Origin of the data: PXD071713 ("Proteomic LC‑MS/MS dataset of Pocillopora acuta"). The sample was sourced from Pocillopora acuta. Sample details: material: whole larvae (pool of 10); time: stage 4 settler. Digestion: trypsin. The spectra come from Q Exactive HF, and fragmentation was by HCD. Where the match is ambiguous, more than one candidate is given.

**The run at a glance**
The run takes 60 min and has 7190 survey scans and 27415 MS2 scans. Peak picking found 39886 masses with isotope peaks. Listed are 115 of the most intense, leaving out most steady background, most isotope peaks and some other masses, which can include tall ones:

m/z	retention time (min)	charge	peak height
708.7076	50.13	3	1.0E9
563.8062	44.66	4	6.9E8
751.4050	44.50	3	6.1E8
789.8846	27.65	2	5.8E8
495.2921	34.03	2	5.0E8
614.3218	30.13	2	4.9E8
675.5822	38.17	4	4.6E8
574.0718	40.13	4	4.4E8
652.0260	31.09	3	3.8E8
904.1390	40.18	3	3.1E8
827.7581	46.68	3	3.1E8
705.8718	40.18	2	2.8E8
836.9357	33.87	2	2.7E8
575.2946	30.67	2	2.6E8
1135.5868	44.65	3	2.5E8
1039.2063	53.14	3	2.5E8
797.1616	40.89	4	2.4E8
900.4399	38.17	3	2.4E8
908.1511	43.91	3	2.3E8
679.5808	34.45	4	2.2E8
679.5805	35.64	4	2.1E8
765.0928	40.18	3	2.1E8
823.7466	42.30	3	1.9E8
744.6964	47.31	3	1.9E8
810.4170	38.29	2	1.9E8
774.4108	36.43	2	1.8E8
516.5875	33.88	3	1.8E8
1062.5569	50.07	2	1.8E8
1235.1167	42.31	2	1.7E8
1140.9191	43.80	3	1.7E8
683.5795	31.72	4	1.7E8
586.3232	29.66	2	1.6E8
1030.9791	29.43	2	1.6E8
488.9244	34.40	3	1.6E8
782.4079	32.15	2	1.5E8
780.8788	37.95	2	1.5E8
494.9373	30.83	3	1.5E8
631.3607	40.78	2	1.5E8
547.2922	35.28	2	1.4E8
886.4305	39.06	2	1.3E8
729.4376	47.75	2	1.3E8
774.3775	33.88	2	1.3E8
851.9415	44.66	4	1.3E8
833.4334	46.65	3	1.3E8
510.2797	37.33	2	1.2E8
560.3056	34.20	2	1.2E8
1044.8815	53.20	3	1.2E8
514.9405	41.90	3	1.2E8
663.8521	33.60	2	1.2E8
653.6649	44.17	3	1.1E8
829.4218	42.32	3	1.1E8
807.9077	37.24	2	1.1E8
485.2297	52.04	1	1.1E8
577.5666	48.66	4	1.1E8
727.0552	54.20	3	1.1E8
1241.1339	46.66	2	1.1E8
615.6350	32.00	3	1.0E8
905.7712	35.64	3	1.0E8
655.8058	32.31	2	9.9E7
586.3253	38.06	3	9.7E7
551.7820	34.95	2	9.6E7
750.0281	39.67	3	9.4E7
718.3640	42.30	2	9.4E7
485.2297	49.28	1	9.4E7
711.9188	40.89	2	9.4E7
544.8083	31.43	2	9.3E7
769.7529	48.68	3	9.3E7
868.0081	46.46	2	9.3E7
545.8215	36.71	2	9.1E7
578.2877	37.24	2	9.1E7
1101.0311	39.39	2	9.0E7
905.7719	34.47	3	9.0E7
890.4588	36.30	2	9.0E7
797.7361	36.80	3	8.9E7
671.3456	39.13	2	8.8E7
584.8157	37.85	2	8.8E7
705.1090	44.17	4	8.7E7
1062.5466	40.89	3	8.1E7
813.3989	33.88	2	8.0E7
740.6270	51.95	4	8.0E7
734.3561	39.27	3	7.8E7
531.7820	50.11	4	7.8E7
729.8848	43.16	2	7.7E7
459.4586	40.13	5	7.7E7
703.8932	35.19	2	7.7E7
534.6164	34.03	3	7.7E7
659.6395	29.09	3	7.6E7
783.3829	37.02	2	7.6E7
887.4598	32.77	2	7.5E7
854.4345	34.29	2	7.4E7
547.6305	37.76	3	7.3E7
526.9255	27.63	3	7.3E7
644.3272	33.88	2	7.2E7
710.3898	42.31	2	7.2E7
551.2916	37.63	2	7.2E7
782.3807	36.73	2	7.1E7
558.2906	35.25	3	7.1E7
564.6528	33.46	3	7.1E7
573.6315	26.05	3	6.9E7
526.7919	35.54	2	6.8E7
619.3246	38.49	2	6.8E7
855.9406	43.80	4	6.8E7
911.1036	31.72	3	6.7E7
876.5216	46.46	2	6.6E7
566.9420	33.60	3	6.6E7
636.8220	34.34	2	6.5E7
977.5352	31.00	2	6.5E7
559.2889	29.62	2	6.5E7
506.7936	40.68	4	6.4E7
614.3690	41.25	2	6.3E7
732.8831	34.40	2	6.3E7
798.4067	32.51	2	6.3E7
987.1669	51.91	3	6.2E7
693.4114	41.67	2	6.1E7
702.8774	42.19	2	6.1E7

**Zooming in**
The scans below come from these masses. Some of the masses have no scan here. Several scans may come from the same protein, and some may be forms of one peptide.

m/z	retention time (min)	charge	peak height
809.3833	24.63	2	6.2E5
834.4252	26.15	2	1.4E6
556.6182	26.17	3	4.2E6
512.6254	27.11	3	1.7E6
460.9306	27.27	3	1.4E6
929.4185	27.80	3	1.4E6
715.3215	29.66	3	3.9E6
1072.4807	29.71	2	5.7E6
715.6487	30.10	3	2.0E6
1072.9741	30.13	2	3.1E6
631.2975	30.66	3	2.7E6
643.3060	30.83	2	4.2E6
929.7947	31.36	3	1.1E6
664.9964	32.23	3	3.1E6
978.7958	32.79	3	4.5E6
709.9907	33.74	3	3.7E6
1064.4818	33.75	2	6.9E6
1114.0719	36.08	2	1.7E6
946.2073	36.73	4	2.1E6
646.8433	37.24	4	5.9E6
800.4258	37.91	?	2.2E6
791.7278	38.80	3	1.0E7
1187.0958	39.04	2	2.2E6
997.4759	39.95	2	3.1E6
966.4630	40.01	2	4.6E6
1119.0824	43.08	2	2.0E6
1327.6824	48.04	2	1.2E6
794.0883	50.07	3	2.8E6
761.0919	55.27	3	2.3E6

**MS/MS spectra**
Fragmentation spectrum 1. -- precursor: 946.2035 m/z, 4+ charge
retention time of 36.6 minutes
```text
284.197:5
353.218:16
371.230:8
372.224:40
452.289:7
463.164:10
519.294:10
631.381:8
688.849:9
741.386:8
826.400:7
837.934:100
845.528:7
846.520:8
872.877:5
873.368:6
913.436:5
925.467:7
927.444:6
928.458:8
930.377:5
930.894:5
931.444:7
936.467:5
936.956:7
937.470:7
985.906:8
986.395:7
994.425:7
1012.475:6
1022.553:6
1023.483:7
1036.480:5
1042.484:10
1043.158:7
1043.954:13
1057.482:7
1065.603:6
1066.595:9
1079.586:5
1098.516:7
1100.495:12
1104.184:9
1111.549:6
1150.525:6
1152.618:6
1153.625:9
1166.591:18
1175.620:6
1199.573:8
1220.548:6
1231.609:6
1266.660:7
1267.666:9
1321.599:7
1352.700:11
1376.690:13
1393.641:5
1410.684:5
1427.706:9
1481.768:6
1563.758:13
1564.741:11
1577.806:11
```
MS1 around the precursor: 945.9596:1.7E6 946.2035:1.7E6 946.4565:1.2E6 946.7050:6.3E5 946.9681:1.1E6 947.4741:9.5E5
Ion assignments:
m/z 372.224: y(3)
m/z 519.294: y(4)
m/z 1057.482: y(8)
m/z 1220.548: y(9)
m/z 1321.599: y(10)
m/z 872.877: y(14) 2+
m/z 930.377: y(15) 2+
m/z 994.425: y(16) 2+
m/z 1043.954: y(17) 2+
m/z 1100.495: y(18) 2+
m/z 1104.184: y(28) 3+
m/z 284.197: b(3)
m/z 371.230: b(4)
m/z 1481.768: b(14)
m/z 741.386: b(14) 2+
m/z 937.470: b(26) 3+
m/z 985.906: y(16)-NH3 2+
m/z 353.218: b(4)-H2O
m/z 452.289: b(5)-H2O
Putative IDs: {"LAVSVWGPGKVEEEVIVQDNGDHTYSC(+57.02)QYFPQK as its M+2 isotope": "confident, 98%"}
Protein: Calponin-homology (CH) domain-containing protein (PMEA_00004799, A0AAU9WHX4, Pocillopora meandrina)

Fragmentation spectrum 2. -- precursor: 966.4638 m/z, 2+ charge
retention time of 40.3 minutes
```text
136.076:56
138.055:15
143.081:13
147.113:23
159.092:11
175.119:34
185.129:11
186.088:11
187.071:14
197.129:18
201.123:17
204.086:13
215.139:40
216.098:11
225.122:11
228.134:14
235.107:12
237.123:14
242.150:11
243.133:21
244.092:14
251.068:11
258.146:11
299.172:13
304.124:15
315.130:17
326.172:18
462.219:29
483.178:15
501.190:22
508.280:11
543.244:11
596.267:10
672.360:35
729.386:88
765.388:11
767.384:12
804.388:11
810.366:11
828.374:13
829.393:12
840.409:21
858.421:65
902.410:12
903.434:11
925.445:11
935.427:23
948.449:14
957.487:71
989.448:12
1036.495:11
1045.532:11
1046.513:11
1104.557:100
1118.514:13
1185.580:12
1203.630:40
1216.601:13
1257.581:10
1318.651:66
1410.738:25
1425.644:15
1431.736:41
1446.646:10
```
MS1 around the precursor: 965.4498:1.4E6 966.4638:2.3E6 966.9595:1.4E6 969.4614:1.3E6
Ion assignments:
m/z 147.113: y(1)
m/z 462.219: y(4)
m/z 672.360: y(6)
m/z 858.421: y(8)
m/z 957.487: y(9)
m/z 1104.557: y(10)
m/z 1203.630: y(11)
m/z 1318.651: y(12)
m/z 1431.736: y(13)
m/z 143.081: b(2)
m/z 315.130: b(4)
m/z 501.190: b(6)
m/z 828.374: b(9)
m/z 258.146: y(2)-H2O
m/z 840.409: y(8)-H2O
m/z 596.267: b(7)-H2O
m/z 810.366: b(9)-H2O
m/z 187.071: int(GE)
m/z 215.139: int(EL-CO)
m/z 225.122: int(EL-H2O)
m/z 243.133: int(EL)
m/z 244.092: int(AGD)
Putative IDs: {"AAGDGELDVFVEGPLGEEK": "confident, 99%"}
Protein: Calponin-homology (CH) domain-containing protein (PMEA_00004799, A0AAU9WHX4, Pocillopora meandrina)

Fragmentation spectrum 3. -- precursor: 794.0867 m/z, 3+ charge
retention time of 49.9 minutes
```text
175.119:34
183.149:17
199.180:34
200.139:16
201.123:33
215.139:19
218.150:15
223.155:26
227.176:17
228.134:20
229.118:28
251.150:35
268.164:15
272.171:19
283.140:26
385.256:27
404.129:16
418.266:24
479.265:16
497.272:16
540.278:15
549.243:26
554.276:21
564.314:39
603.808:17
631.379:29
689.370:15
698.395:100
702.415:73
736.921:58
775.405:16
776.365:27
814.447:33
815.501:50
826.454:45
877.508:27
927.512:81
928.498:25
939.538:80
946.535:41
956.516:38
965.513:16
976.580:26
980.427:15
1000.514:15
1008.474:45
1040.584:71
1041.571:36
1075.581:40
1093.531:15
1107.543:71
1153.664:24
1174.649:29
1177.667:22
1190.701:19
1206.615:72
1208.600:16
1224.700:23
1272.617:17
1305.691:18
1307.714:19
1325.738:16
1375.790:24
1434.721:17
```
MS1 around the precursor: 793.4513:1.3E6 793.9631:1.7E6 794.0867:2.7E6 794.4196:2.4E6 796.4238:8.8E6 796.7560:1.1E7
Ion assignments:
m/z 1174.649: y(10)
m/z 1434.721: y(12)
m/z 201.123: b(2)
m/z 946.535: b(8)
m/z 1075.581: b(9)
m/z 1206.615: b(10)
m/z 603.808: b(10) 2+
m/z 1305.691: b(11)
m/z 928.498: b(8)-H2O
Putative IDs: {"VTFEELVKEMVQEDIALMKK": "fairly confident, 90%"}
Protein: GDP-mannose 4,6 dehydratase (pdam_00004669, A0A3M6UCZ1, Pocillopora damicornis)
Probable second peptide in the scan: IPGGATLVFEVELLK/2 at m/z 793.46, with b(3) 268.164, b(6) 497.272, y(7) 877.508, y(8) 976.580, y(10) 1190.701, y(13) 1375.790

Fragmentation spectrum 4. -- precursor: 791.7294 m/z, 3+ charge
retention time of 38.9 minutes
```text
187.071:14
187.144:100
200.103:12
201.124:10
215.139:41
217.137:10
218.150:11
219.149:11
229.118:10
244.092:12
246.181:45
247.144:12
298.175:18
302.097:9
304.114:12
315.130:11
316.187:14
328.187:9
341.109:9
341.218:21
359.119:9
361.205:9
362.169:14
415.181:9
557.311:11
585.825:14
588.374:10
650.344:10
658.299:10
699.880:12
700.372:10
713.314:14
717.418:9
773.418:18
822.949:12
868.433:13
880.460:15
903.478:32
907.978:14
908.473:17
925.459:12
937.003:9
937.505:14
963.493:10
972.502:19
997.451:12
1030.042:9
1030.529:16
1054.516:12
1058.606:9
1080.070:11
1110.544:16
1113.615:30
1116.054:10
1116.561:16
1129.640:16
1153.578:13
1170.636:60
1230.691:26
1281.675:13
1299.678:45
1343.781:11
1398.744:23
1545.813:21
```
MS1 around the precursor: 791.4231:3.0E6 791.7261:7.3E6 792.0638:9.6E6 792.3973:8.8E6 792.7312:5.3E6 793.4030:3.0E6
Compared with scan 2, this peptide measures about 441.25 Da heavier. The peaks in common include scan 2's b(4). Shifted by that mass: scan 2's y(1) to 588.374 (y(5) here), y(4) to 903.478 (y(8) here), y(6) to 1113.615 (y(10) here), y(8) to 1299.678 (y(12) here), y(9) to 1398.744 (y(13) here).
Ion assignments:
m/z 246.181: y(2)
m/z 361.205: y(3)
m/z 588.374: y(5)
m/z 717.418: y(6)
m/z 903.478: y(8)
m/z 1113.615: y(10)
m/z 557.311: y(10) 2+
m/z 1170.636: y(11)
m/z 585.825: y(11) 2+
m/z 1299.678: y(12)
m/z 650.344: y(12) 2+
m/z 1398.744: y(13)
m/z 699.880: y(13) 2+
m/z 1545.813: y(14)
m/z 773.418: y(14) 2+
m/z 822.949: y(15) 2+
m/z 880.460: y(16) 2+
m/z 937.003: y(17) 2+
m/z 1030.042: y(19) 2+
m/z 1116.054: y(21) 2+
m/z 200.103: b(3)
m/z 315.130: b(4)
m/z 1281.675: y(12)-H2O
m/z 187.071: int(GE)
m/z 201.124: int(LD-CO)
m/z 219.149: int(VF-CO)
m/z 229.118: int(LD)
m/z 244.092: int(AGD)
m/z 247.144: int(VF)
m/z 302.097: int(DGE)
m/z 328.187: int(LDV)
m/z 359.119: int(GDGE)
m/z 362.169: int(DVF)
m/z 415.181: int(DGEL)
m/z 937.505: y(17) 2+ M+1
m/z 1116.561: y(21) 2+ M+1
Putative IDs: {"AAGDGELDVFVEGPLGEEKVDVK": "confident, 99%"}
Protein: Calponin-homology (CH) domain-containing protein (PMEA_00004799, A0AAU9WHX4, Pocillopora meandrina)

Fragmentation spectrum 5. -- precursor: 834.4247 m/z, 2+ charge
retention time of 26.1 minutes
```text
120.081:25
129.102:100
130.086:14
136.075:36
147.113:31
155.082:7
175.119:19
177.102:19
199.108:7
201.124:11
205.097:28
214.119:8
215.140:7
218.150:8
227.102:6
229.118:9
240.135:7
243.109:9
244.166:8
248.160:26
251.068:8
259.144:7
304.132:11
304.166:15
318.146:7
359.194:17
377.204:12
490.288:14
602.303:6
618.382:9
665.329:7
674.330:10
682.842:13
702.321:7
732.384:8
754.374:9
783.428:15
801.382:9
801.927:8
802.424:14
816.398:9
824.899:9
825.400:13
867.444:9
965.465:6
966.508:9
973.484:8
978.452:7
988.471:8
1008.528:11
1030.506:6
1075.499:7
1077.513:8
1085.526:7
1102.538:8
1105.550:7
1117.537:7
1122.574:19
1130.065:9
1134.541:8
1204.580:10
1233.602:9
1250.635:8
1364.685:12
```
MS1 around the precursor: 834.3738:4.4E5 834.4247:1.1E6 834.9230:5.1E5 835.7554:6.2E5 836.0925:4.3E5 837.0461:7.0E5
Ion assignments:
m/z 147.113: y(1)
m/z 248.160: y(2)
m/z 377.204: y(3)
m/z 490.288: y(4)
m/z 618.382: y(5)
m/z 1008.528: y(8)
m/z 1122.574: y(9)
m/z 1250.635: y(10)
m/z 1364.685: y(11)
m/z 682.842: y(11) 2+
m/z 732.384: y(12) 2+
m/z 205.097: b(2)
m/z 304.166: b(3)
m/z 129.102: y(1)-H2O
m/z 130.086: y(1)-NH3
m/z 359.194: y(3)-H2O
m/z 1105.550: y(9)-NH3
m/z 1233.602: y(10)-NH3
m/z 674.330: y(11)-NH3 2+
m/z 177.102: a(2)
m/z 120.081: imm. F
Putative IDs: {"GFVNQNNEFKIETK": "confident, 99%"}
Protein: Calponin-homology (CH) domain-containing protein (PMEA_00004799, A0AAU9WHX4, Pocillopora meandrina)

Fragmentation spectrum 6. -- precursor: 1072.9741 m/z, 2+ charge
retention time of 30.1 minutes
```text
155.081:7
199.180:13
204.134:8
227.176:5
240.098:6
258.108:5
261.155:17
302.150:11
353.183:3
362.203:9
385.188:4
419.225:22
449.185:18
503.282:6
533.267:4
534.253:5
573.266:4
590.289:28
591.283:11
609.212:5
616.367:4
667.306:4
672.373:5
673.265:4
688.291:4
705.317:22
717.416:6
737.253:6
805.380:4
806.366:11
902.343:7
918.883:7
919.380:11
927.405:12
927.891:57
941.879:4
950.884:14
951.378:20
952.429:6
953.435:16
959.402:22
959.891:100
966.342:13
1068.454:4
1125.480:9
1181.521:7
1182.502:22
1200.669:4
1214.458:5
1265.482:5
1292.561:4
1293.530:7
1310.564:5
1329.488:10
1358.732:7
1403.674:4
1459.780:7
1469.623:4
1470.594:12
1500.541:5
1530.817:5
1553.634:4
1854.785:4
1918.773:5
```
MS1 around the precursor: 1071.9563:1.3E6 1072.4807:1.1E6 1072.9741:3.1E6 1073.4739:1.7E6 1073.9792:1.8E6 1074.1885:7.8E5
Ion assignments:
m/z 204.134: y(2)
m/z 261.155: y(3)
m/z 362.203: y(4)
m/z 419.225: y(5)
m/z 533.267: y(6)
m/z 590.289: y(7)
m/z 705.317: y(8)
m/z 806.366: y(9)
m/z 953.435: y(10)
m/z 1068.454: y(11)
m/z 1125.480: y(12)
m/z 1182.502: y(13)
m/z 1310.564: y(14)
m/z 1470.594: y(15)
m/z 1918.773: y(19)
m/z 959.891: y(19) 2+
m/z 227.176: b(2)
m/z 573.266: y(7)-NH3
m/z 688.291: y(8)-NH3
m/z 1292.561: y(14)-H2O
m/z 1293.530: y(14)-NH3
m/z 1553.634: y(16)-CH4SO
m/z 927.891: y(19)-CH4SO 2+
m/z 950.884: y(19)-H2O 2+
m/z 951.378: y(19)-NH3 2+
m/z 199.180: a(2)
m/z 155.081: int(PG)
m/z 302.150: int(PGF)
m/z 449.185: int(PGFM(+15.99))
m/z 609.212: int(PGFM(+15.99)C(+57.02))
Putative IDs: {"IIPGFM(+15.99)C(+57.02)QGGDFTN(+0.98)GNGTGGK": "tentative, 50%", "IIP(+15.99)GFMC(+57.02)QGGDFTN(+0.98)GNGTGGK": "doubtful, 35%", "IIPGFM(+15.99)C(+57.02)QGGDFTNGN(+0.98)GTGGK": "doubtful, 15%"}
Protein: Peptidyl-prolyl cis-trans isomerase (pdam_00008182, A0A3M6TC95, Pocillopora damicornis)

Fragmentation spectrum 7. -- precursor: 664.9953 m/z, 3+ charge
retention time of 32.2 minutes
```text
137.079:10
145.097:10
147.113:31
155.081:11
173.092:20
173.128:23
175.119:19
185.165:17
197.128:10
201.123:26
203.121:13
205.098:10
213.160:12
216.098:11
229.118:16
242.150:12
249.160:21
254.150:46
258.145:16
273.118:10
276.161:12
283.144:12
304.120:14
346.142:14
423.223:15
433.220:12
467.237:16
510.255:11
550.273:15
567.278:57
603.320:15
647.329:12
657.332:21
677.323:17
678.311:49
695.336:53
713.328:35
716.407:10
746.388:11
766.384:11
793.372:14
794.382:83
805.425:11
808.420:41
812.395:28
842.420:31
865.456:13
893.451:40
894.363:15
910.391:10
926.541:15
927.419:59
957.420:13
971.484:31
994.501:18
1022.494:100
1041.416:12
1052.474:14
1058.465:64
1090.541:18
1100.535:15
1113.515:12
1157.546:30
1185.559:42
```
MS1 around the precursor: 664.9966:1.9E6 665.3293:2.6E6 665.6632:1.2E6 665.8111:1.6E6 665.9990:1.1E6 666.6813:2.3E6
Ion assignments:
m/z 147.113: y(1)
m/z 423.223: y(3)
m/z 510.255: y(4)
m/z 567.278: y(5)
m/z 695.336: y(6)
m/z 808.420: y(7)
m/z 971.484: y(8)
m/z 1100.535: y(9)
m/z 467.237: b(3)
m/z 794.382: b(6)
m/z 893.451: b(7)
m/z 1022.494: b(8)
m/z 1185.559: b(9)
m/z 258.145: y(2)-H2O
m/z 677.323: y(6)-H2O
m/z 678.311: y(6)-NH3
m/z 647.329: b(5)-H2O
m/z 283.144: a(2)
m/z 766.384: a(6)
m/z 865.456: a(7)
m/z 994.501: a(8)
m/z 201.123: int(EV-CO)
m/z 229.118: int(EV)
m/z 242.150: int(LQ)
m/z 273.118: int(QGS)
Putative IDs: {"FYRPTEVEYLQGSFEK": "confident, 99%"}
Protein: GDP-mannose 4,6 dehydratase (pdam_00004669, A0A3M6UCZ1, Pocillopora damicornis)

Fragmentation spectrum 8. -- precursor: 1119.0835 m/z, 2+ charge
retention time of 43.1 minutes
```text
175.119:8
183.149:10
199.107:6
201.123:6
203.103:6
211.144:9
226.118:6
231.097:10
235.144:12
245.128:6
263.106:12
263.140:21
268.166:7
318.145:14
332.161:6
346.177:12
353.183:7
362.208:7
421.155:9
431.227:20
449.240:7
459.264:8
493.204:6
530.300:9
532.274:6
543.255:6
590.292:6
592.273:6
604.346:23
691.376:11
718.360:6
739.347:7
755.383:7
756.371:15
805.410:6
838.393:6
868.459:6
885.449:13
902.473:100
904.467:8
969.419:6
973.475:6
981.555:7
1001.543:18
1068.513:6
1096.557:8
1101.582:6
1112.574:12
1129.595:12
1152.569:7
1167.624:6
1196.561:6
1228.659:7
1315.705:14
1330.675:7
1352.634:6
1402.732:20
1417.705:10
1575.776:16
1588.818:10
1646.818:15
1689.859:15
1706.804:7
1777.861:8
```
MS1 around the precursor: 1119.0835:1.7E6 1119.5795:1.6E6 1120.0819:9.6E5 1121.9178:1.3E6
Ion assignments:
m/z 604.346: y(5)
m/z 691.376: y(6)
m/z 902.473: y(8)
m/z 1001.543: y(9)
m/z 1129.595: y(10)
m/z 1228.659: y(11)
m/z 1315.705: y(12)
m/z 1402.732: y(13)
m/z 1588.818: y(14)
m/z 1689.859: y(15)
m/z 263.140: b(2)
m/z 362.208: b(3)
m/z 449.240: b(4)
m/z 885.449: y(8)-NH3
m/z 1112.574: y(10)-NH3
m/z 245.128: b(2)-H2O
m/z 431.227: b(4)-H2O
m/z 530.300: b(5)-H2O
m/z 904.467: b(8)-H2O
m/z 235.144: a(2)
m/z 201.123: int(VT)
m/z 332.161: int(SPF)
m/z 543.255: int(PNSPF)
Putative IDs: {"YVVSVTWSSVQVPNSPFNVK": "confident, 99%"}
Protein: Calponin-homology (CH) domain-containing protein (PMEA_00004799, A0AAU9WHX4, Pocillopora meandrina)

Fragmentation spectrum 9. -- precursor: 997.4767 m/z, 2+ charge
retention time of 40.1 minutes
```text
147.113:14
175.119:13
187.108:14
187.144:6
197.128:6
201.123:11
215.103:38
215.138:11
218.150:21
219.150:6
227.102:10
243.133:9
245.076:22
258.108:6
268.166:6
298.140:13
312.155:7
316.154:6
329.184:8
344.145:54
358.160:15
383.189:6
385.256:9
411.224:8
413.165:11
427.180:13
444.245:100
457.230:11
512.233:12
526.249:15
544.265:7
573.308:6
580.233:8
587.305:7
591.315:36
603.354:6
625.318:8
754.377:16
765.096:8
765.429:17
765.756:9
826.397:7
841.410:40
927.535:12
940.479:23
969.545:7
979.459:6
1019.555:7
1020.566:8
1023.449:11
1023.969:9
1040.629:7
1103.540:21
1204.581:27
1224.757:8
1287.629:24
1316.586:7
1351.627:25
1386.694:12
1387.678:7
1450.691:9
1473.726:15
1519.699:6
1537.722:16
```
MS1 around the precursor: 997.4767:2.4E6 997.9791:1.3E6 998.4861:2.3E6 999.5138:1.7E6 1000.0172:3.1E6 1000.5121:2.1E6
Ion assignments:
m/z 147.113: y(1)
m/z 218.150: y(2)
m/z 444.245: y(4)
m/z 591.315: y(5)
m/z 754.377: y(6)
m/z 841.410: y(7)
m/z 940.479: y(8)
m/z 1103.540: y(9)
m/z 1204.581: y(10)
m/z 1351.627: y(11)
m/z 1450.691: y(12)
m/z 1537.722: y(13)
m/z 215.103: b(2)
m/z 344.145: b(3)
m/z 457.230: b(4)
m/z 544.265: b(5)
m/z 201.123: y(2)-NH3
m/z 329.184: y(3)-H2O
m/z 573.308: y(5)-H2O
m/z 1287.629: y(11)-CH4SO
m/z 1386.694: y(12)-CH4SO
m/z 1473.726: y(13)-CH4SO
m/z 526.249: b(5)-H2O
m/z 625.318: b(6)-H2O
m/z 187.108: a(2)
m/z 316.154: a(3)
m/z 215.138: int(EL-CO)
m/z 227.102: int(PE)
m/z 243.133: int(EL)
m/z 245.076: int(DE)
m/z 298.140: int(PEA)
m/z 358.160: int(DEL)
Putative IDs: {"VDELSVM(+15.99)TYVSYFPEAK": "confident, 99%"}
Protein: Calponin-homology (CH) domain-containing protein (PMEA_00004799, A0AAU9WHX4, Pocillopora meandrina)

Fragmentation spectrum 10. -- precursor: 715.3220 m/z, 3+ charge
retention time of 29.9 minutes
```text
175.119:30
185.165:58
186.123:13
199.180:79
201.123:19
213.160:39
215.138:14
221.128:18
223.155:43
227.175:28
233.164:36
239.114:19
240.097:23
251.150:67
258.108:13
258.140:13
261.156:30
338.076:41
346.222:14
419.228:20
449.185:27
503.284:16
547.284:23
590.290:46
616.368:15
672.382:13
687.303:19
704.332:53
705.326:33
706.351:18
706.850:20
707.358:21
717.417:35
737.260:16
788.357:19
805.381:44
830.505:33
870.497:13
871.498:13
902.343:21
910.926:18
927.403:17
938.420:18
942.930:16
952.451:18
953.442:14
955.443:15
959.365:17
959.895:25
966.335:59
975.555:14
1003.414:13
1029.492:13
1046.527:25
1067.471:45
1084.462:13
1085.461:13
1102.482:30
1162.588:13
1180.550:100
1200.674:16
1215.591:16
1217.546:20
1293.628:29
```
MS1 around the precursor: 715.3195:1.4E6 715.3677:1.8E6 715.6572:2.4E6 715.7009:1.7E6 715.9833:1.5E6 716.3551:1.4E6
Ion assignments:
m/z 261.156: y(3)
m/z 419.228: y(5)
m/z 590.290: y(7)
m/z 704.332: y(8)
m/z 805.381: y(9)
m/z 952.451: y(10)
m/z 1067.471: y(11)
m/z 227.175: b(2)
m/z 186.123: y(2)-H2O
m/z 687.303: y(8)-NH3
m/z 788.357: y(9)-NH3
m/z 199.180: a(2)
m/z 449.185: int(PGFM(+15.99))
Putative IDs: {"IIPGFM(+15.99)C(+57.02)QGGDFTNGNGTGGK": "fairly confident, 90%"}
Protein: Peptidyl-prolyl cis-trans isomerase (pdam_00008182, A0A3M6TC95, Pocillopora damicornis)
Probable second peptide in the scan: HLIEEFDIGSDR/2 at m/z 715.85, with y(1) 175.119, b(2) 251.150, y(5) 547.284, y(8) 938.420, y(10) 1180.550, y(11) 1293.628

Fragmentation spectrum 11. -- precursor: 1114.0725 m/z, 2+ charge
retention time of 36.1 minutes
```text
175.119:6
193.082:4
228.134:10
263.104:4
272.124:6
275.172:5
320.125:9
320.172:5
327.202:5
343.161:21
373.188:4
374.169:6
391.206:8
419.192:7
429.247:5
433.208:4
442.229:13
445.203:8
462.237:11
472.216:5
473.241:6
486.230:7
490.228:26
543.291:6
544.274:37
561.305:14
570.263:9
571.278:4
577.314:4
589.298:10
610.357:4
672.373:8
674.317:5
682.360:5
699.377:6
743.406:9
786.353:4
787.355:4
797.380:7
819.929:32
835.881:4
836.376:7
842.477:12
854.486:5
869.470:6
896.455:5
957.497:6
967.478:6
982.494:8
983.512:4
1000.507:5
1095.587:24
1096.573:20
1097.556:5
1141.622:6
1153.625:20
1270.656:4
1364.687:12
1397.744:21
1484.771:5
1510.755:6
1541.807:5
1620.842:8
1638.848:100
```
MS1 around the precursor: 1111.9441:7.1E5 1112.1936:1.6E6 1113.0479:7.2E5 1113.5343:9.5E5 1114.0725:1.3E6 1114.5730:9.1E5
Ion assignments:
m/z 275.172: y(3)
m/z 544.274: y(6)
m/z 672.373: y(7)
m/z 743.406: y(8)
m/z 842.477: y(9)
m/z 957.497: y(10)
m/z 1153.625: y(12)
m/z 577.314: y(12) 2+
m/z 1397.744: y(14)
m/z 699.377: y(14) 2+
m/z 1541.807: y(16)
m/z 1638.848: y(17)
m/z 819.929: y(17) 2+
m/z 869.470: y(18) 2+
m/z 263.104: b(2)
m/z 320.125: b(3)
m/z 419.192: b(4)
m/z 490.228: b(5)
m/z 589.298: b(6)
m/z 1270.656: b(13)
m/z 1620.842: y(17)-H2O
m/z 472.216: b(5)-H2O
m/z 462.237: a(5)
m/z 561.305: a(6)
m/z 228.134: int(GVA)
m/z 272.124: int(DGV)
m/z 327.202: int(GVAV)
m/z 343.161: int(DGVA)
m/z 610.357: int(PVDVAK)
Putative IDs: {"FDGVAVPGSPFPVDVAKPGDAGK": "confident, 99%"}
Protein: Calponin-homology (CH) domain-containing protein (PMEA_00004799, A0AAU9WHX4, Pocillopora meandrina)

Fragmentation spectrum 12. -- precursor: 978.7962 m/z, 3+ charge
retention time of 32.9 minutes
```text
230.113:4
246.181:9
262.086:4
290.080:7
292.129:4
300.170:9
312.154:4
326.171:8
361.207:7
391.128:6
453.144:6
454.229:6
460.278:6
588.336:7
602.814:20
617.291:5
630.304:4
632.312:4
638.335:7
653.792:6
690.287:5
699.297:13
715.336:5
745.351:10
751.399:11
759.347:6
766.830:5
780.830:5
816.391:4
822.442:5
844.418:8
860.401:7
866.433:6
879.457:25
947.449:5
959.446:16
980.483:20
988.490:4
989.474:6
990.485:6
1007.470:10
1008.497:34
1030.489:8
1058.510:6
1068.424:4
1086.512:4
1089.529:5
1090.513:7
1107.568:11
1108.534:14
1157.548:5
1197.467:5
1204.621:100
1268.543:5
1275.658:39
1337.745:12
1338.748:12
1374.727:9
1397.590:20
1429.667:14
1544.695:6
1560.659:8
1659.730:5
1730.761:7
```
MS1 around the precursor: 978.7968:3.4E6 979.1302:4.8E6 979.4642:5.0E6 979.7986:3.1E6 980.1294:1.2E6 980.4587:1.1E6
Ion assignments:
m/z 246.181: y(2)
m/z 361.207: y(3)
m/z 460.278: y(4)
m/z 588.336: y(5)
m/z 751.399: y(6)
m/z 822.442: y(7)
m/z 879.457: y(8)
m/z 1008.497: y(9)
m/z 1107.568: y(10)
m/z 1204.621: y(11)
m/z 602.814: y(11) 2+
m/z 1275.658: y(12)
m/z 638.335: y(12) 2+
m/z 1374.727: y(13)
m/z 630.304: b(6)
m/z 759.347: b(7)
m/z 860.401: b(8)
m/z 1007.470: b(9)
m/z 1268.543: b(11)
m/z 1397.590: b(12)
m/z 699.297: b(12) 2+
m/z 1560.659: b(13)
m/z 780.830: b(13) 2+
m/z 1659.730: b(14)
m/z 1730.761: b(15)
m/z 990.485: y(9)-H2O
m/z 312.154: b(3)-H2O
m/z 1090.513: b(10)-H2O
m/z 690.287: b(12)-H2O 2+
m/z 262.086: int(TC(+57.02))
m/z 290.080: int(C(+57.02)E)
m/z 292.129: int(YQ)
m/z 326.171: int(PVE)
m/z 391.128: int(TC(+57.02)E)
m/z 453.144: int(C(+57.02)EY)
m/z 454.229: int(PVEGA)
m/z 617.291: int(PVEGAY)
Putative IDs: {"VTEDGKETFTC(+57.02)EYVAPVEGAYQVDVK": "confident, 99%"}
Protein: Calponin-homology (CH) domain-containing protein (PMEA_00004799, A0AAU9WHX4, Pocillopora meandrina)

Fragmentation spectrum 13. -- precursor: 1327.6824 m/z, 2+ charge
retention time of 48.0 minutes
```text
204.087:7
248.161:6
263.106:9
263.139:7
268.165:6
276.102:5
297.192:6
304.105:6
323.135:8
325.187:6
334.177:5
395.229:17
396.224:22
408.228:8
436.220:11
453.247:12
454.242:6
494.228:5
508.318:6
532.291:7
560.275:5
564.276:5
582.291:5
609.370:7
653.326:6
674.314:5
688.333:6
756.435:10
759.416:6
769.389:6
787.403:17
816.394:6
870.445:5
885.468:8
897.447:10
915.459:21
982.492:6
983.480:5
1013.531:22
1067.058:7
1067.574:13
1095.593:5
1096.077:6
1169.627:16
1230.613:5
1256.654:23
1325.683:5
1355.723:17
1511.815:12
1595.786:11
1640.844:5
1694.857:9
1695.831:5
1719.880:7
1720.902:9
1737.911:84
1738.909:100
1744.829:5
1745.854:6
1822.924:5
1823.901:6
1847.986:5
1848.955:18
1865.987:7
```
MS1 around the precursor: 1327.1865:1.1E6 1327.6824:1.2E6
Ion assignments:
m/z 248.161: y(2)
m/z 395.229: y(3)
m/z 508.318: y(4)
m/z 609.370: y(5)
m/z 756.435: y(6)
m/z 885.468: y(7)
m/z 1013.531: y(9)
m/z 1169.627: y(11)
m/z 1256.654: y(12)
m/z 1355.723: y(13)
m/z 1511.815: y(15)
m/z 1640.844: y(16)
m/z 1737.911: y(17)
m/z 1865.987: y(18)
m/z 1067.058: y(21) 2+
m/z 1095.593: y(22) 2+
m/z 263.139: b(2)
m/z 334.177: b(3)
m/z 674.314: b(7)
m/z 787.403: b(8)
m/z 915.459: b(9)
m/z 1719.880: y(17)-H2O
m/z 1720.902: y(17)-NH3
m/z 1847.986: y(18)-H2O
m/z 1848.955: y(18)-NH3
m/z 769.389: b(8)-H2O
m/z 897.447: b(9)-H2O
m/z 268.165: int(PGL)
m/z 325.187: int(GPGL)
m/z 396.224: int(PGLQ)
m/z 1738.909: y(17) M+1
Putative IDs: {"VYAEGPGLQPEGVVSGVGAEFTIFTK as its M+2 isotope": "confident, 99%"}
Protein: Calponin-homology (CH) domain-containing protein (PMEA_00004799, A0AAU9WHX4, Pocillopora meandrina)

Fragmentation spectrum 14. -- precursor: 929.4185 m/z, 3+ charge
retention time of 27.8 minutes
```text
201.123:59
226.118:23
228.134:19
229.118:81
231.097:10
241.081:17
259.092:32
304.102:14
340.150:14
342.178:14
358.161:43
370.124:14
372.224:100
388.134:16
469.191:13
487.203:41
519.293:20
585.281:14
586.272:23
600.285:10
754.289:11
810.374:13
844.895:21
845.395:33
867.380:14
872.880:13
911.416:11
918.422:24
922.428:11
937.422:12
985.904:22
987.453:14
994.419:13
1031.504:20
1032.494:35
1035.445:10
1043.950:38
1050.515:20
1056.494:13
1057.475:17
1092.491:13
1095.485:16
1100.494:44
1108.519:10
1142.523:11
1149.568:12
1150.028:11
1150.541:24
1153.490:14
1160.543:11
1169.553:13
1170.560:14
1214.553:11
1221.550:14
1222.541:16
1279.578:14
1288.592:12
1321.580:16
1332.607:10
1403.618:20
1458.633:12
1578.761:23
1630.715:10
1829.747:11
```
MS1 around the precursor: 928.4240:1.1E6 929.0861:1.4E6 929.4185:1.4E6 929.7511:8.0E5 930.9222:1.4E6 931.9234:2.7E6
Ion assignments:
m/z 372.224: y(3)
m/z 519.293: y(4)
m/z 1057.475: y(8)
m/z 1321.580: y(10)
m/z 1458.633: y(11)
m/z 1630.715: y(13)
m/z 872.880: y(14) 2+
m/z 994.419: y(16) 2+
m/z 1043.950: y(17) 2+
m/z 1100.494: y(18) 2+
m/z 1150.028: y(19) 2+
m/z 1214.553: y(20) 2+
m/z 229.118: b(2)
m/z 358.161: b(3)
m/z 487.203: b(4)
m/z 586.272: b(5)
m/z 985.904: y(16)-NH3 2+
m/z 1035.445: y(17)-NH3 2+
m/z 340.150: b(3)-H2O
m/z 469.191: b(4)-H2O
m/z 201.123: a(2)
m/z 226.118: int(PQ)
m/z 228.134: int(VQ)
m/z 231.097: int(EE-CO)
m/z 241.081: int(EE-H2O)
m/z 259.092: int(EE)
m/z 370.124: int(EEE-H2O)
m/z 388.134: int(EEE)
Putative IDs: {"VEEEVIVQDNGDHTYSC(+57.02)QYFPQK as its M+1 isotope": "confident, 99%"}
Protein: Calponin-homology (CH) domain-containing protein (PMEA_00004799, A0AAU9WHX4, Pocillopora meandrina)

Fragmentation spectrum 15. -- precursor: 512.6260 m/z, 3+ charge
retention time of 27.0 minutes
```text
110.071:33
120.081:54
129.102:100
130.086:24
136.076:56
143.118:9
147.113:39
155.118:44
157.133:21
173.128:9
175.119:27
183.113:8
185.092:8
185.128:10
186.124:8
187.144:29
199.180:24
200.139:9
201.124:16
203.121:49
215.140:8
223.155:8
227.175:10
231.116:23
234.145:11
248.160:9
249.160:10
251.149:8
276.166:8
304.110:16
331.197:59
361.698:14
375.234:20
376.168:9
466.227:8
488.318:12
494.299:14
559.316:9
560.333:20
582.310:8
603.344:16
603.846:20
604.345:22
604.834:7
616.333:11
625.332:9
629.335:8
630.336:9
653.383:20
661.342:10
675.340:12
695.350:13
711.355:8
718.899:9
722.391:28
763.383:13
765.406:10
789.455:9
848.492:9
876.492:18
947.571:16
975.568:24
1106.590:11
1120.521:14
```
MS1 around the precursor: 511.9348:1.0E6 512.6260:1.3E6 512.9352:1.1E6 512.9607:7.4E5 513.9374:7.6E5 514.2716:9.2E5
Ion assignments:
m/z 147.113: y(1)
m/z 234.145: y(2)
m/z 331.197: y(3)
m/z 560.333: y(10) 2+
m/z 603.846: y(11) 2+
m/z 653.383: y(12) 2+
m/z 718.899: y(13) 2+
m/z 231.116: b(2)
m/z 603.344: b(11) 2+
m/z 129.102: y(1)-H2O
m/z 130.086: y(1)-NH3
m/z 203.121: a(2)
m/z 604.345: y(11) 2+ M+1
Putative IDs: {"VMVSPPRVEPIPSK": "confident, 99%"}
Protein: Calponin-homology (CH) domain-containing protein (PMEA_00004799, A0AAU9WHX4, Pocillopora meandrina)

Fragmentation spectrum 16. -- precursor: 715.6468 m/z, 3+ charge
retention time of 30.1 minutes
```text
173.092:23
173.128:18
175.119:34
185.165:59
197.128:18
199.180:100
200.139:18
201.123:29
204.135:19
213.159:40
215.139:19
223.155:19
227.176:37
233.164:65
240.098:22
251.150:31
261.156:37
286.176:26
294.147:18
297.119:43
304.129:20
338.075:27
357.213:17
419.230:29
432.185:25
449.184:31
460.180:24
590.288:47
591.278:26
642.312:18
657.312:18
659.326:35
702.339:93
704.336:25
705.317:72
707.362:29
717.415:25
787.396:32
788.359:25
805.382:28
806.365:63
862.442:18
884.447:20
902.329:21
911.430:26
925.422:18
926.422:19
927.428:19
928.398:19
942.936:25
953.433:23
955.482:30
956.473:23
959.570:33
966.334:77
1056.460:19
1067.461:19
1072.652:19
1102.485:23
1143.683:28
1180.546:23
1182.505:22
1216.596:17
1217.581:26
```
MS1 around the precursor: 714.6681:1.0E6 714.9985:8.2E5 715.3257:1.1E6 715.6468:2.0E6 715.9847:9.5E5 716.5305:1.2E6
Compared with scan 10, the neutral mass is about 0.97 Da heavier. Shared peaks include scan 10's b(2), y(3), y(5) and y(7). Shifted by that mass: scan 10's y(8) to 705.317, y(9) to 806.365, y(10) to 953.433.
Ion assignments:
m/z 204.135: y(2)
m/z 261.156: y(3)
m/z 419.230: y(5)
m/z 590.288: y(7)
m/z 705.317: y(8)
m/z 806.365: y(9)
m/z 953.433: y(10)
m/z 1182.505: y(13)
m/z 227.176: b(2)
m/z 173.092: y(4)-NH3 2+
m/z 788.359: y(9)-H2O
m/z 956.473: b(9)-CH4SO
m/z 199.180: a(2)
m/z 449.184: int(PGFM(+15.99))
Putative IDs: {"IIPGFM(+15.99)C(+57.02)QGGDFTN(+0.98)GNGTGGK": "leaning, 70%", "IIPGFM(+15.99)C(+57.02)QGGDFTNGN(+0.98)GTGGK": "doubtful, 10%", "IIP(+15.99)GFMC(+57.02)QGGDFTNGN(+0.98)GTGGK": "doubtful, 5%"}
Protein: Peptidyl-prolyl cis-trans isomerase (pdam_00008182, A0A3M6TC95, Pocillopora damicornis)

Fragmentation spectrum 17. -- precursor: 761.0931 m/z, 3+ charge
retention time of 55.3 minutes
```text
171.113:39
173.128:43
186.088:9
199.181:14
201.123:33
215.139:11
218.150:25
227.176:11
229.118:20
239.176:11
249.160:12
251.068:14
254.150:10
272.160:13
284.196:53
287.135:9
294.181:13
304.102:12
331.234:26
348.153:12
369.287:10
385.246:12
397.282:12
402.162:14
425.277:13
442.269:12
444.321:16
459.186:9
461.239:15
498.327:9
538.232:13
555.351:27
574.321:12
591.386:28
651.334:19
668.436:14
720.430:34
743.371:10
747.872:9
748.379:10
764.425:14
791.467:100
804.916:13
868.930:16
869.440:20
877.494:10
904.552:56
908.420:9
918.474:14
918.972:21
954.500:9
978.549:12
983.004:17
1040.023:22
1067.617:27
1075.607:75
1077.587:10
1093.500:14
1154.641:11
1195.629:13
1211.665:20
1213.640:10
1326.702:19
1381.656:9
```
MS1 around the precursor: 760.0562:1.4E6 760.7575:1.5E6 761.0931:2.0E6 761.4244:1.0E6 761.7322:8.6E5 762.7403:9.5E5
Ion assignments:
m/z 218.150: y(2)
m/z 331.234: y(3)
m/z 444.321: y(4)
m/z 591.386: y(5)
m/z 720.430: y(6)
m/z 791.467: y(7)
m/z 904.552: y(8)
m/z 1067.617: y(9)
m/z 1154.641: y(10)
m/z 1211.665: y(11)
m/z 1326.702: y(12)
m/z 171.113: b(2)
m/z 284.196: b(3)
m/z 397.282: b(4)
m/z 498.327: b(5)
m/z 555.351: b(6)
m/z 668.436: b(7)
m/z 1213.640: b(13)
m/z 201.123: y(2)-NH3
m/z 747.872: y(14)-NH3 2+
m/z 1195.629: b(13)-H2O
m/z 369.287: a(4)
m/z 186.088: int(GQ)
m/z 199.181: int(LI-CO)
m/z 215.139: int(IT)
m/z 227.176: int(LI)
m/z 254.150: int(ITG-H2O)
m/z 272.160: int(ITG)
m/z 287.135: int(TGQ)
m/z 348.153: int(AEF)
m/z 385.246: int(LITG)
m/z 402.162: int(TGQD)
m/z 461.239: int(LAEF)
m/z 748.379: y(14)-NH3 2+ M+1
Putative IDs: {"VALITGITGQDGSYLAEFLLAK as its M+1 isotope": "confident, 99%"}
Protein: GDP-mannose 4,6 dehydratase (pdam_00004669, A0A3M6UCZ1, Pocillopora damicornis)

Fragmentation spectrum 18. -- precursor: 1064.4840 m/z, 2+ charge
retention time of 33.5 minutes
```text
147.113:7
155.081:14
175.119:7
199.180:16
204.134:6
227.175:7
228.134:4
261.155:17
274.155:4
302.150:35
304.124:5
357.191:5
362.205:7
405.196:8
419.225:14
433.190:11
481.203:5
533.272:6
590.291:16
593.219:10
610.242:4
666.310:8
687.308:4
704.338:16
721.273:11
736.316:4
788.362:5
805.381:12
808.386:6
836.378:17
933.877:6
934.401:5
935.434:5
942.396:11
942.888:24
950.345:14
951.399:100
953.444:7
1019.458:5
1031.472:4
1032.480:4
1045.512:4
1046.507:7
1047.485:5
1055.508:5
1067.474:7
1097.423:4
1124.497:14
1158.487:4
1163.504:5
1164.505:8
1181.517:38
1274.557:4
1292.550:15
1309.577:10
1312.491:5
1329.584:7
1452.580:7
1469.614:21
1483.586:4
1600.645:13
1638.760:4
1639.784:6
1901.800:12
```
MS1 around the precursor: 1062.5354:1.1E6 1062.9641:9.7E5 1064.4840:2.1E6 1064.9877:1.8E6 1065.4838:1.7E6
Against scan 10, the neutral mass is about 15.99 Da lighter. The peaks in common include that scan's b(2), y(3), y(5), y(7), y(8), y(9) and y(11).
Ion assignments:
m/z 147.113: y(1)
m/z 204.134: y(2)
m/z 261.155: y(3)
m/z 362.205: y(4)
m/z 419.225: y(5)
m/z 533.272: y(6)
m/z 590.291: y(7)
m/z 704.338: y(8)
m/z 805.381: y(9)
m/z 1067.474: y(11)
m/z 1124.497: y(12)
m/z 1181.517: y(13)
m/z 1309.577: y(14)
m/z 1469.614: y(15)
m/z 1600.645: y(16)
m/z 1901.800: y(19)
m/z 951.399: y(19) 2+
m/z 227.175: b(2)
m/z 687.308: y(8)-NH3
m/z 788.362: y(9)-NH3
m/z 1163.504: y(13)-H2O
m/z 1164.505: y(13)-NH3
m/z 1292.550: y(14)-NH3
m/z 1452.580: y(15)-NH3
m/z 942.396: y(19)-H2O 2+
m/z 942.888: y(19)-NH3 2+
m/z 199.180: a(2)
m/z 155.081: int(PG)
m/z 302.150: int(PGF)
m/z 433.190: int(PGFM)
m/z 593.219: int(PGFMC(+57.02))
Putative IDs: {"IIPGFMC(+57.02)QGGDFTNGNGTGGK": "confident, 99%"}
Protein: Peptidyl-prolyl cis-trans isomerase (pdam_00008182, A0A3M6TC95, Pocillopora damicornis)

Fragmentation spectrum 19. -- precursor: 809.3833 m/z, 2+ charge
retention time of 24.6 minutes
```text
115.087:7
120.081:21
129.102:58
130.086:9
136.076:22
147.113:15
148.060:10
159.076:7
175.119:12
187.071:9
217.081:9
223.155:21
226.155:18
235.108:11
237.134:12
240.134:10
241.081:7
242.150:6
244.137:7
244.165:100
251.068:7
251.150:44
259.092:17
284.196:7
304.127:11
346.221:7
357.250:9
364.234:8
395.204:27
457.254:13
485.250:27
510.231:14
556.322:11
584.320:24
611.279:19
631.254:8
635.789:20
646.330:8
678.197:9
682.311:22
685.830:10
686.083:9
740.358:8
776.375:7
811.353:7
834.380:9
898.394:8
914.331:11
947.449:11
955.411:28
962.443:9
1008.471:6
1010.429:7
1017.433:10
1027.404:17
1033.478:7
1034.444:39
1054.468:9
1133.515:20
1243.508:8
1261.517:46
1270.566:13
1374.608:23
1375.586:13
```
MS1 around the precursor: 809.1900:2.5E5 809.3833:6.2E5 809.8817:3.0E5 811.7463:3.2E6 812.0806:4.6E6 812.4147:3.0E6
Ion assignments:
m/z 147.113: y(1)
m/z 244.165: y(2)
m/z 357.250: y(3)
m/z 1034.444: y(9)
m/z 1133.515: y(10)
m/z 1270.566: y(11)
m/z 635.789: y(11) 2+
m/z 235.108: b(2)
m/z 485.250: b(4)
m/z 584.320: b(5)
m/z 1261.517: b(11)
m/z 631.254: b(11) 2+
m/z 1374.608: b(12)
m/z 129.102: y(1)-H2O
m/z 130.086: y(1)-NH3
m/z 226.155: y(2)-H2O
m/z 1243.508: b(11)-H2O
m/z 457.254: a(4)
m/z 556.322: a(5)
m/z 136.076: imm. Y
Putative IDs: {"YAIHVTC(+57.02)GDEDIPK": "confident, 99%"}
Protein: Calponin-homology (CH) domain-containing protein (PMEA_00004799, A0AAU9WHX4, Pocillopora meandrina)

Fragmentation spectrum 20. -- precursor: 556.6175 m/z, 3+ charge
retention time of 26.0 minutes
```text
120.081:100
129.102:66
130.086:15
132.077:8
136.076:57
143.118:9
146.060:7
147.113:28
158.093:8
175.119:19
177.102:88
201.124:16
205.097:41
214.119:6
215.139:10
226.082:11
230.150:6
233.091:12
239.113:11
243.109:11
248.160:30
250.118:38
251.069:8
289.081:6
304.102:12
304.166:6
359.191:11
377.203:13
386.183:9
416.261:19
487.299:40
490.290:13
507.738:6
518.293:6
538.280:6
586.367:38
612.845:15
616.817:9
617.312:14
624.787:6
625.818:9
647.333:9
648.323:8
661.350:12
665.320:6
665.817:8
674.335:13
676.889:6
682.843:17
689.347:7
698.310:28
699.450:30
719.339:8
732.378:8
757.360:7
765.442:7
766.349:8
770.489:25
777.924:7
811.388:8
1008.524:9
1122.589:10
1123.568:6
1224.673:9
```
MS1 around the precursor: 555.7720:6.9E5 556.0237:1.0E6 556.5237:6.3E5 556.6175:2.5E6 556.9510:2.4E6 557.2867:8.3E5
Same neutral mass as scan 5, in a different charge state and at about the same time. Recurring here: scan 5's b(3), y(1), y(2), y(3), y(4), y(9), y(11) 2+ and y(12) 2+.
Ion assignments:
m/z 147.113: y(1)
m/z 248.160: y(2)
m/z 377.203: y(3)
m/z 490.290: y(4)
m/z 1122.589: y(9)
m/z 625.818: y(10) 2+
m/z 682.843: y(11) 2+
m/z 732.378: y(12) 2+
m/z 205.097: b(2)
m/z 304.166: b(3)
m/z 129.102: y(1)-H2O
m/z 130.086: y(1)-NH3
m/z 230.150: y(2)-H2O
m/z 359.191: y(3)-H2O
m/z 616.817: y(10)-H2O 2+
m/z 617.312: y(10)-NH3 2+
m/z 674.335: y(11)-NH3 2+
m/z 177.102: a(2)
m/z 214.119: int(VN)
m/z 243.109: int(NQ)
m/z 120.081: imm. F
Putative IDs: {"GFVNQNNEFKIETK": "confident, 99%"}
Protein: Calponin-homology (CH) domain-containing protein (PMEA_00004799, A0AAU9WHX4, Pocillopora meandrina)

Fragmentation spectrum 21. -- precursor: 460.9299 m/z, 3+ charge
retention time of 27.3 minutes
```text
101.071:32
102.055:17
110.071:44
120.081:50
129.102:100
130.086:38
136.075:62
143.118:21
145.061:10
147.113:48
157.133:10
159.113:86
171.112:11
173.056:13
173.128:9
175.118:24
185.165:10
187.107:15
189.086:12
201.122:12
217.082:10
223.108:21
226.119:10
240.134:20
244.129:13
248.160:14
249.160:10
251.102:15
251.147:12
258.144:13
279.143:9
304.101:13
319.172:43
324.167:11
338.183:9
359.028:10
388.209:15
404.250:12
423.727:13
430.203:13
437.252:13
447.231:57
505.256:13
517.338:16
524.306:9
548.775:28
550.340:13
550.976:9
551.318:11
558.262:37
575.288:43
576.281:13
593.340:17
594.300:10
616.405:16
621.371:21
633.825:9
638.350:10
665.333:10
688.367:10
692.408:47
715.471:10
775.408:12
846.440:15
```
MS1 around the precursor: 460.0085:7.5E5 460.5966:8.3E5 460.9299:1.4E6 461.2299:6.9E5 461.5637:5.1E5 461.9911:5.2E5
Ion assignments:
m/z 175.118: y(1)
m/z 319.172: y(3)
m/z 447.231: y(4)
m/z 575.288: y(5)
m/z 688.367: y(6)
m/z 187.107: b(2)
m/z 324.167: b(3)
m/z 437.252: b(4)
m/z 550.340: b(5)
m/z 621.371: b(6)
m/z 692.408: b(7)
m/z 430.203: y(4)-NH3
m/z 558.262: y(5)-NH3
m/z 279.143: y(5)-H2O 2+
m/z 159.113: a(2)
m/z 101.071: imm. Q
m/z 110.071: imm. H
Putative IDs: {"VSHLLAALQQGSR as its M+1 isotope": "fairly confident, 90%"}
Probable second peptide in the scan: LSHANAAVVLSAVK/3 at m/z 460.60, with y(1) 147.113, b(2) 201.122, b(3) 338.183, y(4) 404.250, b(6) 594.300, y(6) 616.405, b(7) 665.333, y(7) 715.471

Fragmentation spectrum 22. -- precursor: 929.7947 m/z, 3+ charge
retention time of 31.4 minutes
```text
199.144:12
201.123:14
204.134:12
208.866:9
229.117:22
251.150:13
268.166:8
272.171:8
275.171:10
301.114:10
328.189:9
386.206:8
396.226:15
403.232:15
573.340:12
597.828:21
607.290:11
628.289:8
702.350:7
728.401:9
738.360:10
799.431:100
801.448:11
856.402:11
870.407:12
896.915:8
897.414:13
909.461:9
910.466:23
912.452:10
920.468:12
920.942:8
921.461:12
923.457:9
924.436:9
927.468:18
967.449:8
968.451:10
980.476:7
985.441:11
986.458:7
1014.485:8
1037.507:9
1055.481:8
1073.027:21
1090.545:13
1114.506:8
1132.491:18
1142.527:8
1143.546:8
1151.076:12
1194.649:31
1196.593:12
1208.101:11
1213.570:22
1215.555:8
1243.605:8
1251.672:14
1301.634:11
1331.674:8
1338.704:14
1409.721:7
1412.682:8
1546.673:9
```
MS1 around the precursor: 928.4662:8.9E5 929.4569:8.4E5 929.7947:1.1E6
Ion assignments:
m/z 204.134: y(2)
m/z 275.171: y(3)
m/z 403.232: y(4)
m/z 573.340: y(6)
m/z 799.431: y(8)
m/z 1194.649: y(12)
m/z 597.828: y(12) 2+
m/z 1251.672: y(13)
m/z 1338.704: y(14)
m/z 1409.721: y(15)
m/z 229.117: b(2)
m/z 328.189: b(3)
m/z 628.289: b(6)
m/z 856.402: b(8)
m/z 1014.485: b(10)
m/z 1142.527: b(11)
m/z 1213.570: b(12)
m/z 386.206: y(4)-NH3
m/z 909.461: y(9)-H2O
m/z 910.466: y(9)-NH3
m/z 921.461: y(19)-NH3 2+
m/z 201.123: a(2)
m/z 923.457: prec-NH3 3+
m/z 268.166: int(PGL)
m/z 301.114: int(GQD)
m/z 396.226: int(PGLQ)
Putative IDs: {"VEVGQDLDASQAYASGPGLQPEGIQAGK as its M+2 isotope": "confident, 99%"}
Protein: Calponin-homology (CH) domain-containing protein (PMEA_00004799, A0AAU9WHX4, Pocillopora meandrina)

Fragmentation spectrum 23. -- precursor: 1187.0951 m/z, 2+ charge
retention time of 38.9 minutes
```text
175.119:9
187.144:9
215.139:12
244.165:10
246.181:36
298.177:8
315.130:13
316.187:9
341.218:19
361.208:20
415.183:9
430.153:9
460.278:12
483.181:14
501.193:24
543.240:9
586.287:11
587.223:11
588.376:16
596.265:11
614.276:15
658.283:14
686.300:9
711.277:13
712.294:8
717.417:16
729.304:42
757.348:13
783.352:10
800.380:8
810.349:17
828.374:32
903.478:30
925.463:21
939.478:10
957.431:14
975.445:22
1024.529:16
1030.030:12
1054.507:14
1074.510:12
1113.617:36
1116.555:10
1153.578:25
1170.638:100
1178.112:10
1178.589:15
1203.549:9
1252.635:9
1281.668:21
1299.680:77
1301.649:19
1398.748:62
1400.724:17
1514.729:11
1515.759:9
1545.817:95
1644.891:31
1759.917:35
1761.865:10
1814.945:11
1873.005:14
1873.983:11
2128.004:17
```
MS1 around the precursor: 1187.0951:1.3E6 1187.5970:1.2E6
Same neutral mass as scan 4, at another charge and at about the same time. Recurring here: that scan's y(6), y(8), y(10), y(11), y(12), y(13), y(14) and y(19) 2+.
Ion assignments:
m/z 246.181: y(2)
m/z 361.208: y(3)
m/z 460.278: y(4)
m/z 588.376: y(5)
m/z 717.417: y(6)
m/z 903.478: y(8)
m/z 1113.617: y(10)
m/z 1170.638: y(11)
m/z 1299.680: y(12)
m/z 1398.748: y(13)
m/z 1545.817: y(14)
m/z 1644.891: y(15)
m/z 1759.917: y(16)
m/z 1873.005: y(17)
m/z 1030.030: y(19) 2+
m/z 315.130: b(4)
m/z 501.193: b(6)
m/z 614.276: b(7)
m/z 729.304: b(8)
m/z 828.374: b(9)
m/z 975.445: b(10)
m/z 1074.510: b(11)
m/z 1203.549: b(12)
m/z 2128.004: b(21)
m/z 1281.668: y(12)-H2O
m/z 483.181: b(6)-H2O
m/z 596.265: b(7)-H2O
m/z 957.431: b(10)-H2O
m/z 586.287: a(7)
m/z 800.380: a(9)
m/z 1178.589: prec-NH3 2+
m/z 415.183: int(DGEL)
Putative IDs: {"AAGDGELDVFVEGPLGEEKVDVK": "confident, 99%"}
Protein: Calponin-homology (CH) domain-containing protein (PMEA_00004799, A0AAU9WHX4, Pocillopora meandrina)

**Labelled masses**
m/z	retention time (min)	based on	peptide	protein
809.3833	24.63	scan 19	YAIHVTC(+57.02)GDEDIPK	Calponin-homology (CH) domain-containing protein (A0AAU9WHX4)
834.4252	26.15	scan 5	GFVNQNNEFKIETK	Calponin-homology (CH) domain-containing protein (A0AAU9WHX4)
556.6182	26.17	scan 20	GFVNQNNEFKIETK	Calponin-homology (CH) domain-containing protein (A0AAU9WHX4)
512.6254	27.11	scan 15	VMVSPPRVEPIPSK	Calponin-homology (CH) domain-containing protein (A0AAU9WHX4)
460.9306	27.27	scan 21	VSHLLAALQQGSR as its M+1 isotope	-
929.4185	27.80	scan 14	VEEEVIVQDNGDHTYSC(+57.02)QYFPQK as its M+1 isotope	Calponin-homology (CH) domain-containing protein (A0AAU9WHX4)
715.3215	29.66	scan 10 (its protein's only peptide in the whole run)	IIPGFM(+15.99)C(+57.02)QGGDFTNGNGTGGK	Peptidyl-prolyl cis-trans isomerase (A0A3M6TC95) (rests on one peptide)
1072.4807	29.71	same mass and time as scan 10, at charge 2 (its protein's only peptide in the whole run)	IIPGFM(+15.99)C(+57.02)QGGDFTNGNGTGGK	Peptidyl-prolyl cis-trans isomerase (A0A3M6TC95) (rests on one peptide)
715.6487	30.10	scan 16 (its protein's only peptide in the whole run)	IIPGFM(+15.99)C(+57.02)QGGDFTN(+0.98)GNGTGGK (site uncertain)	Peptidyl-prolyl cis-trans isomerase (A0A3M6TC95) (rests on one peptide)
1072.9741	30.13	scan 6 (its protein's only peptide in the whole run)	IIPGFM(+15.99)C(+57.02)QGGDFTN(+0.98)GNGTGGK (site uncertain)	Peptidyl-prolyl cis-trans isomerase (A0A3M6TC95) (rests on one peptide)
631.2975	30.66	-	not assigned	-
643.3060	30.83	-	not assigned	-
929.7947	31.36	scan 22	VEVGQDLDASQAYASGPGLQPEGIQAGK as its M+2 isotope	Calponin-homology (CH) domain-containing protein (A0AAU9WHX4)
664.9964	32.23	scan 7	FYRPTEVEYLQGSFEK	GDP-mannose 4,6 dehydratase (A0A3M6UCZ1)
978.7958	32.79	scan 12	VTEDGKETFTC(+57.02)EYVAPVEGAYQVDVK	Calponin-homology (CH) domain-containing protein (A0AAU9WHX4)
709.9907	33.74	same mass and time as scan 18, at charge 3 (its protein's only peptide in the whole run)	IIPGFMC(+57.02)QGGDFTNGNGTGGK	Peptidyl-prolyl cis-trans isomerase (A0A3M6TC95) (rests on one peptide)
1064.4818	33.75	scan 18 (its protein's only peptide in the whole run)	IIPGFMC(+57.02)QGGDFTNGNGTGGK	Peptidyl-prolyl cis-trans isomerase (A0A3M6TC95) (rests on one peptide)
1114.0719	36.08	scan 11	FDGVAVPGSPFPVDVAKPGDAGK	Calponin-homology (CH) domain-containing protein (A0AAU9WHX4)
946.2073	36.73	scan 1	LAVSVWGPGKVEEEVIVQDNGDHTYSC(+57.02)QYFPQK as its M+2 isotope	Calponin-homology (CH) domain-containing protein (A0AAU9WHX4)
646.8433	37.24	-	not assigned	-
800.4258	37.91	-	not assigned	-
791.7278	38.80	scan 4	AAGDGELDVFVEGPLGEEKVDVK	Calponin-homology (CH) domain-containing protein (A0AAU9WHX4)
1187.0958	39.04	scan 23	AAGDGELDVFVEGPLGEEKVDVK	Calponin-homology (CH) domain-containing protein (A0AAU9WHX4)
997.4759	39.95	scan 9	VDELSVM(+15.99)TYVSYFPEAK	Calponin-homology (CH) domain-containing protein (A0AAU9WHX4)
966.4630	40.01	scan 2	AAGDGELDVFVEGPLGEEK	Calponin-homology (CH) domain-containing protein (A0AAU9WHX4)
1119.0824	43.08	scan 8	YVVSVTWSSVQVPNSPFNVK	Calponin-homology (CH) domain-containing protein (A0AAU9WHX4)
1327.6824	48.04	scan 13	VYAEGPGLQPEGVVSGVGAEFTIFTK as its M+2 isotope	Calponin-homology (CH) domain-containing protein (A0AAU9WHX4)
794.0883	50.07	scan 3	VTFEELVKEMVQEDIALMKK	GDP-mannose 4,6 dehydratase (A0A3M6UCZ1)
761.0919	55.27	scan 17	VALITGITGQDGSYLAEFLLAK as its M+1 isotope	GDP-mannose 4,6 dehydratase (A0A3M6UCZ1)

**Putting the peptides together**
- Scans 1, 2, 4, 5, 8, 9, 11, 12, 13, 14, 15, 19, 20, 22 and 23: 13 peptides of Calponin-homology (CH) domain-containing protein (PMEA_00004799, A0AAU9WHX4, Pocillopora meandrina). These scans cover residues 411-427, 476-508, 530-557, 628-641, 668-690, 709-728, 802-815, 831-856, 937-950 and 1165-1213 of its 3118 residues.
- Scans 3, 7 and 17: 3 peptides of GDP-mannose 4,6 dehydratase (pdam_00004669, A0A3M6UCZ1, Pocillopora damicornis). These scans cover residues 10-31, 308-323 and 334-353 of its 357 residues.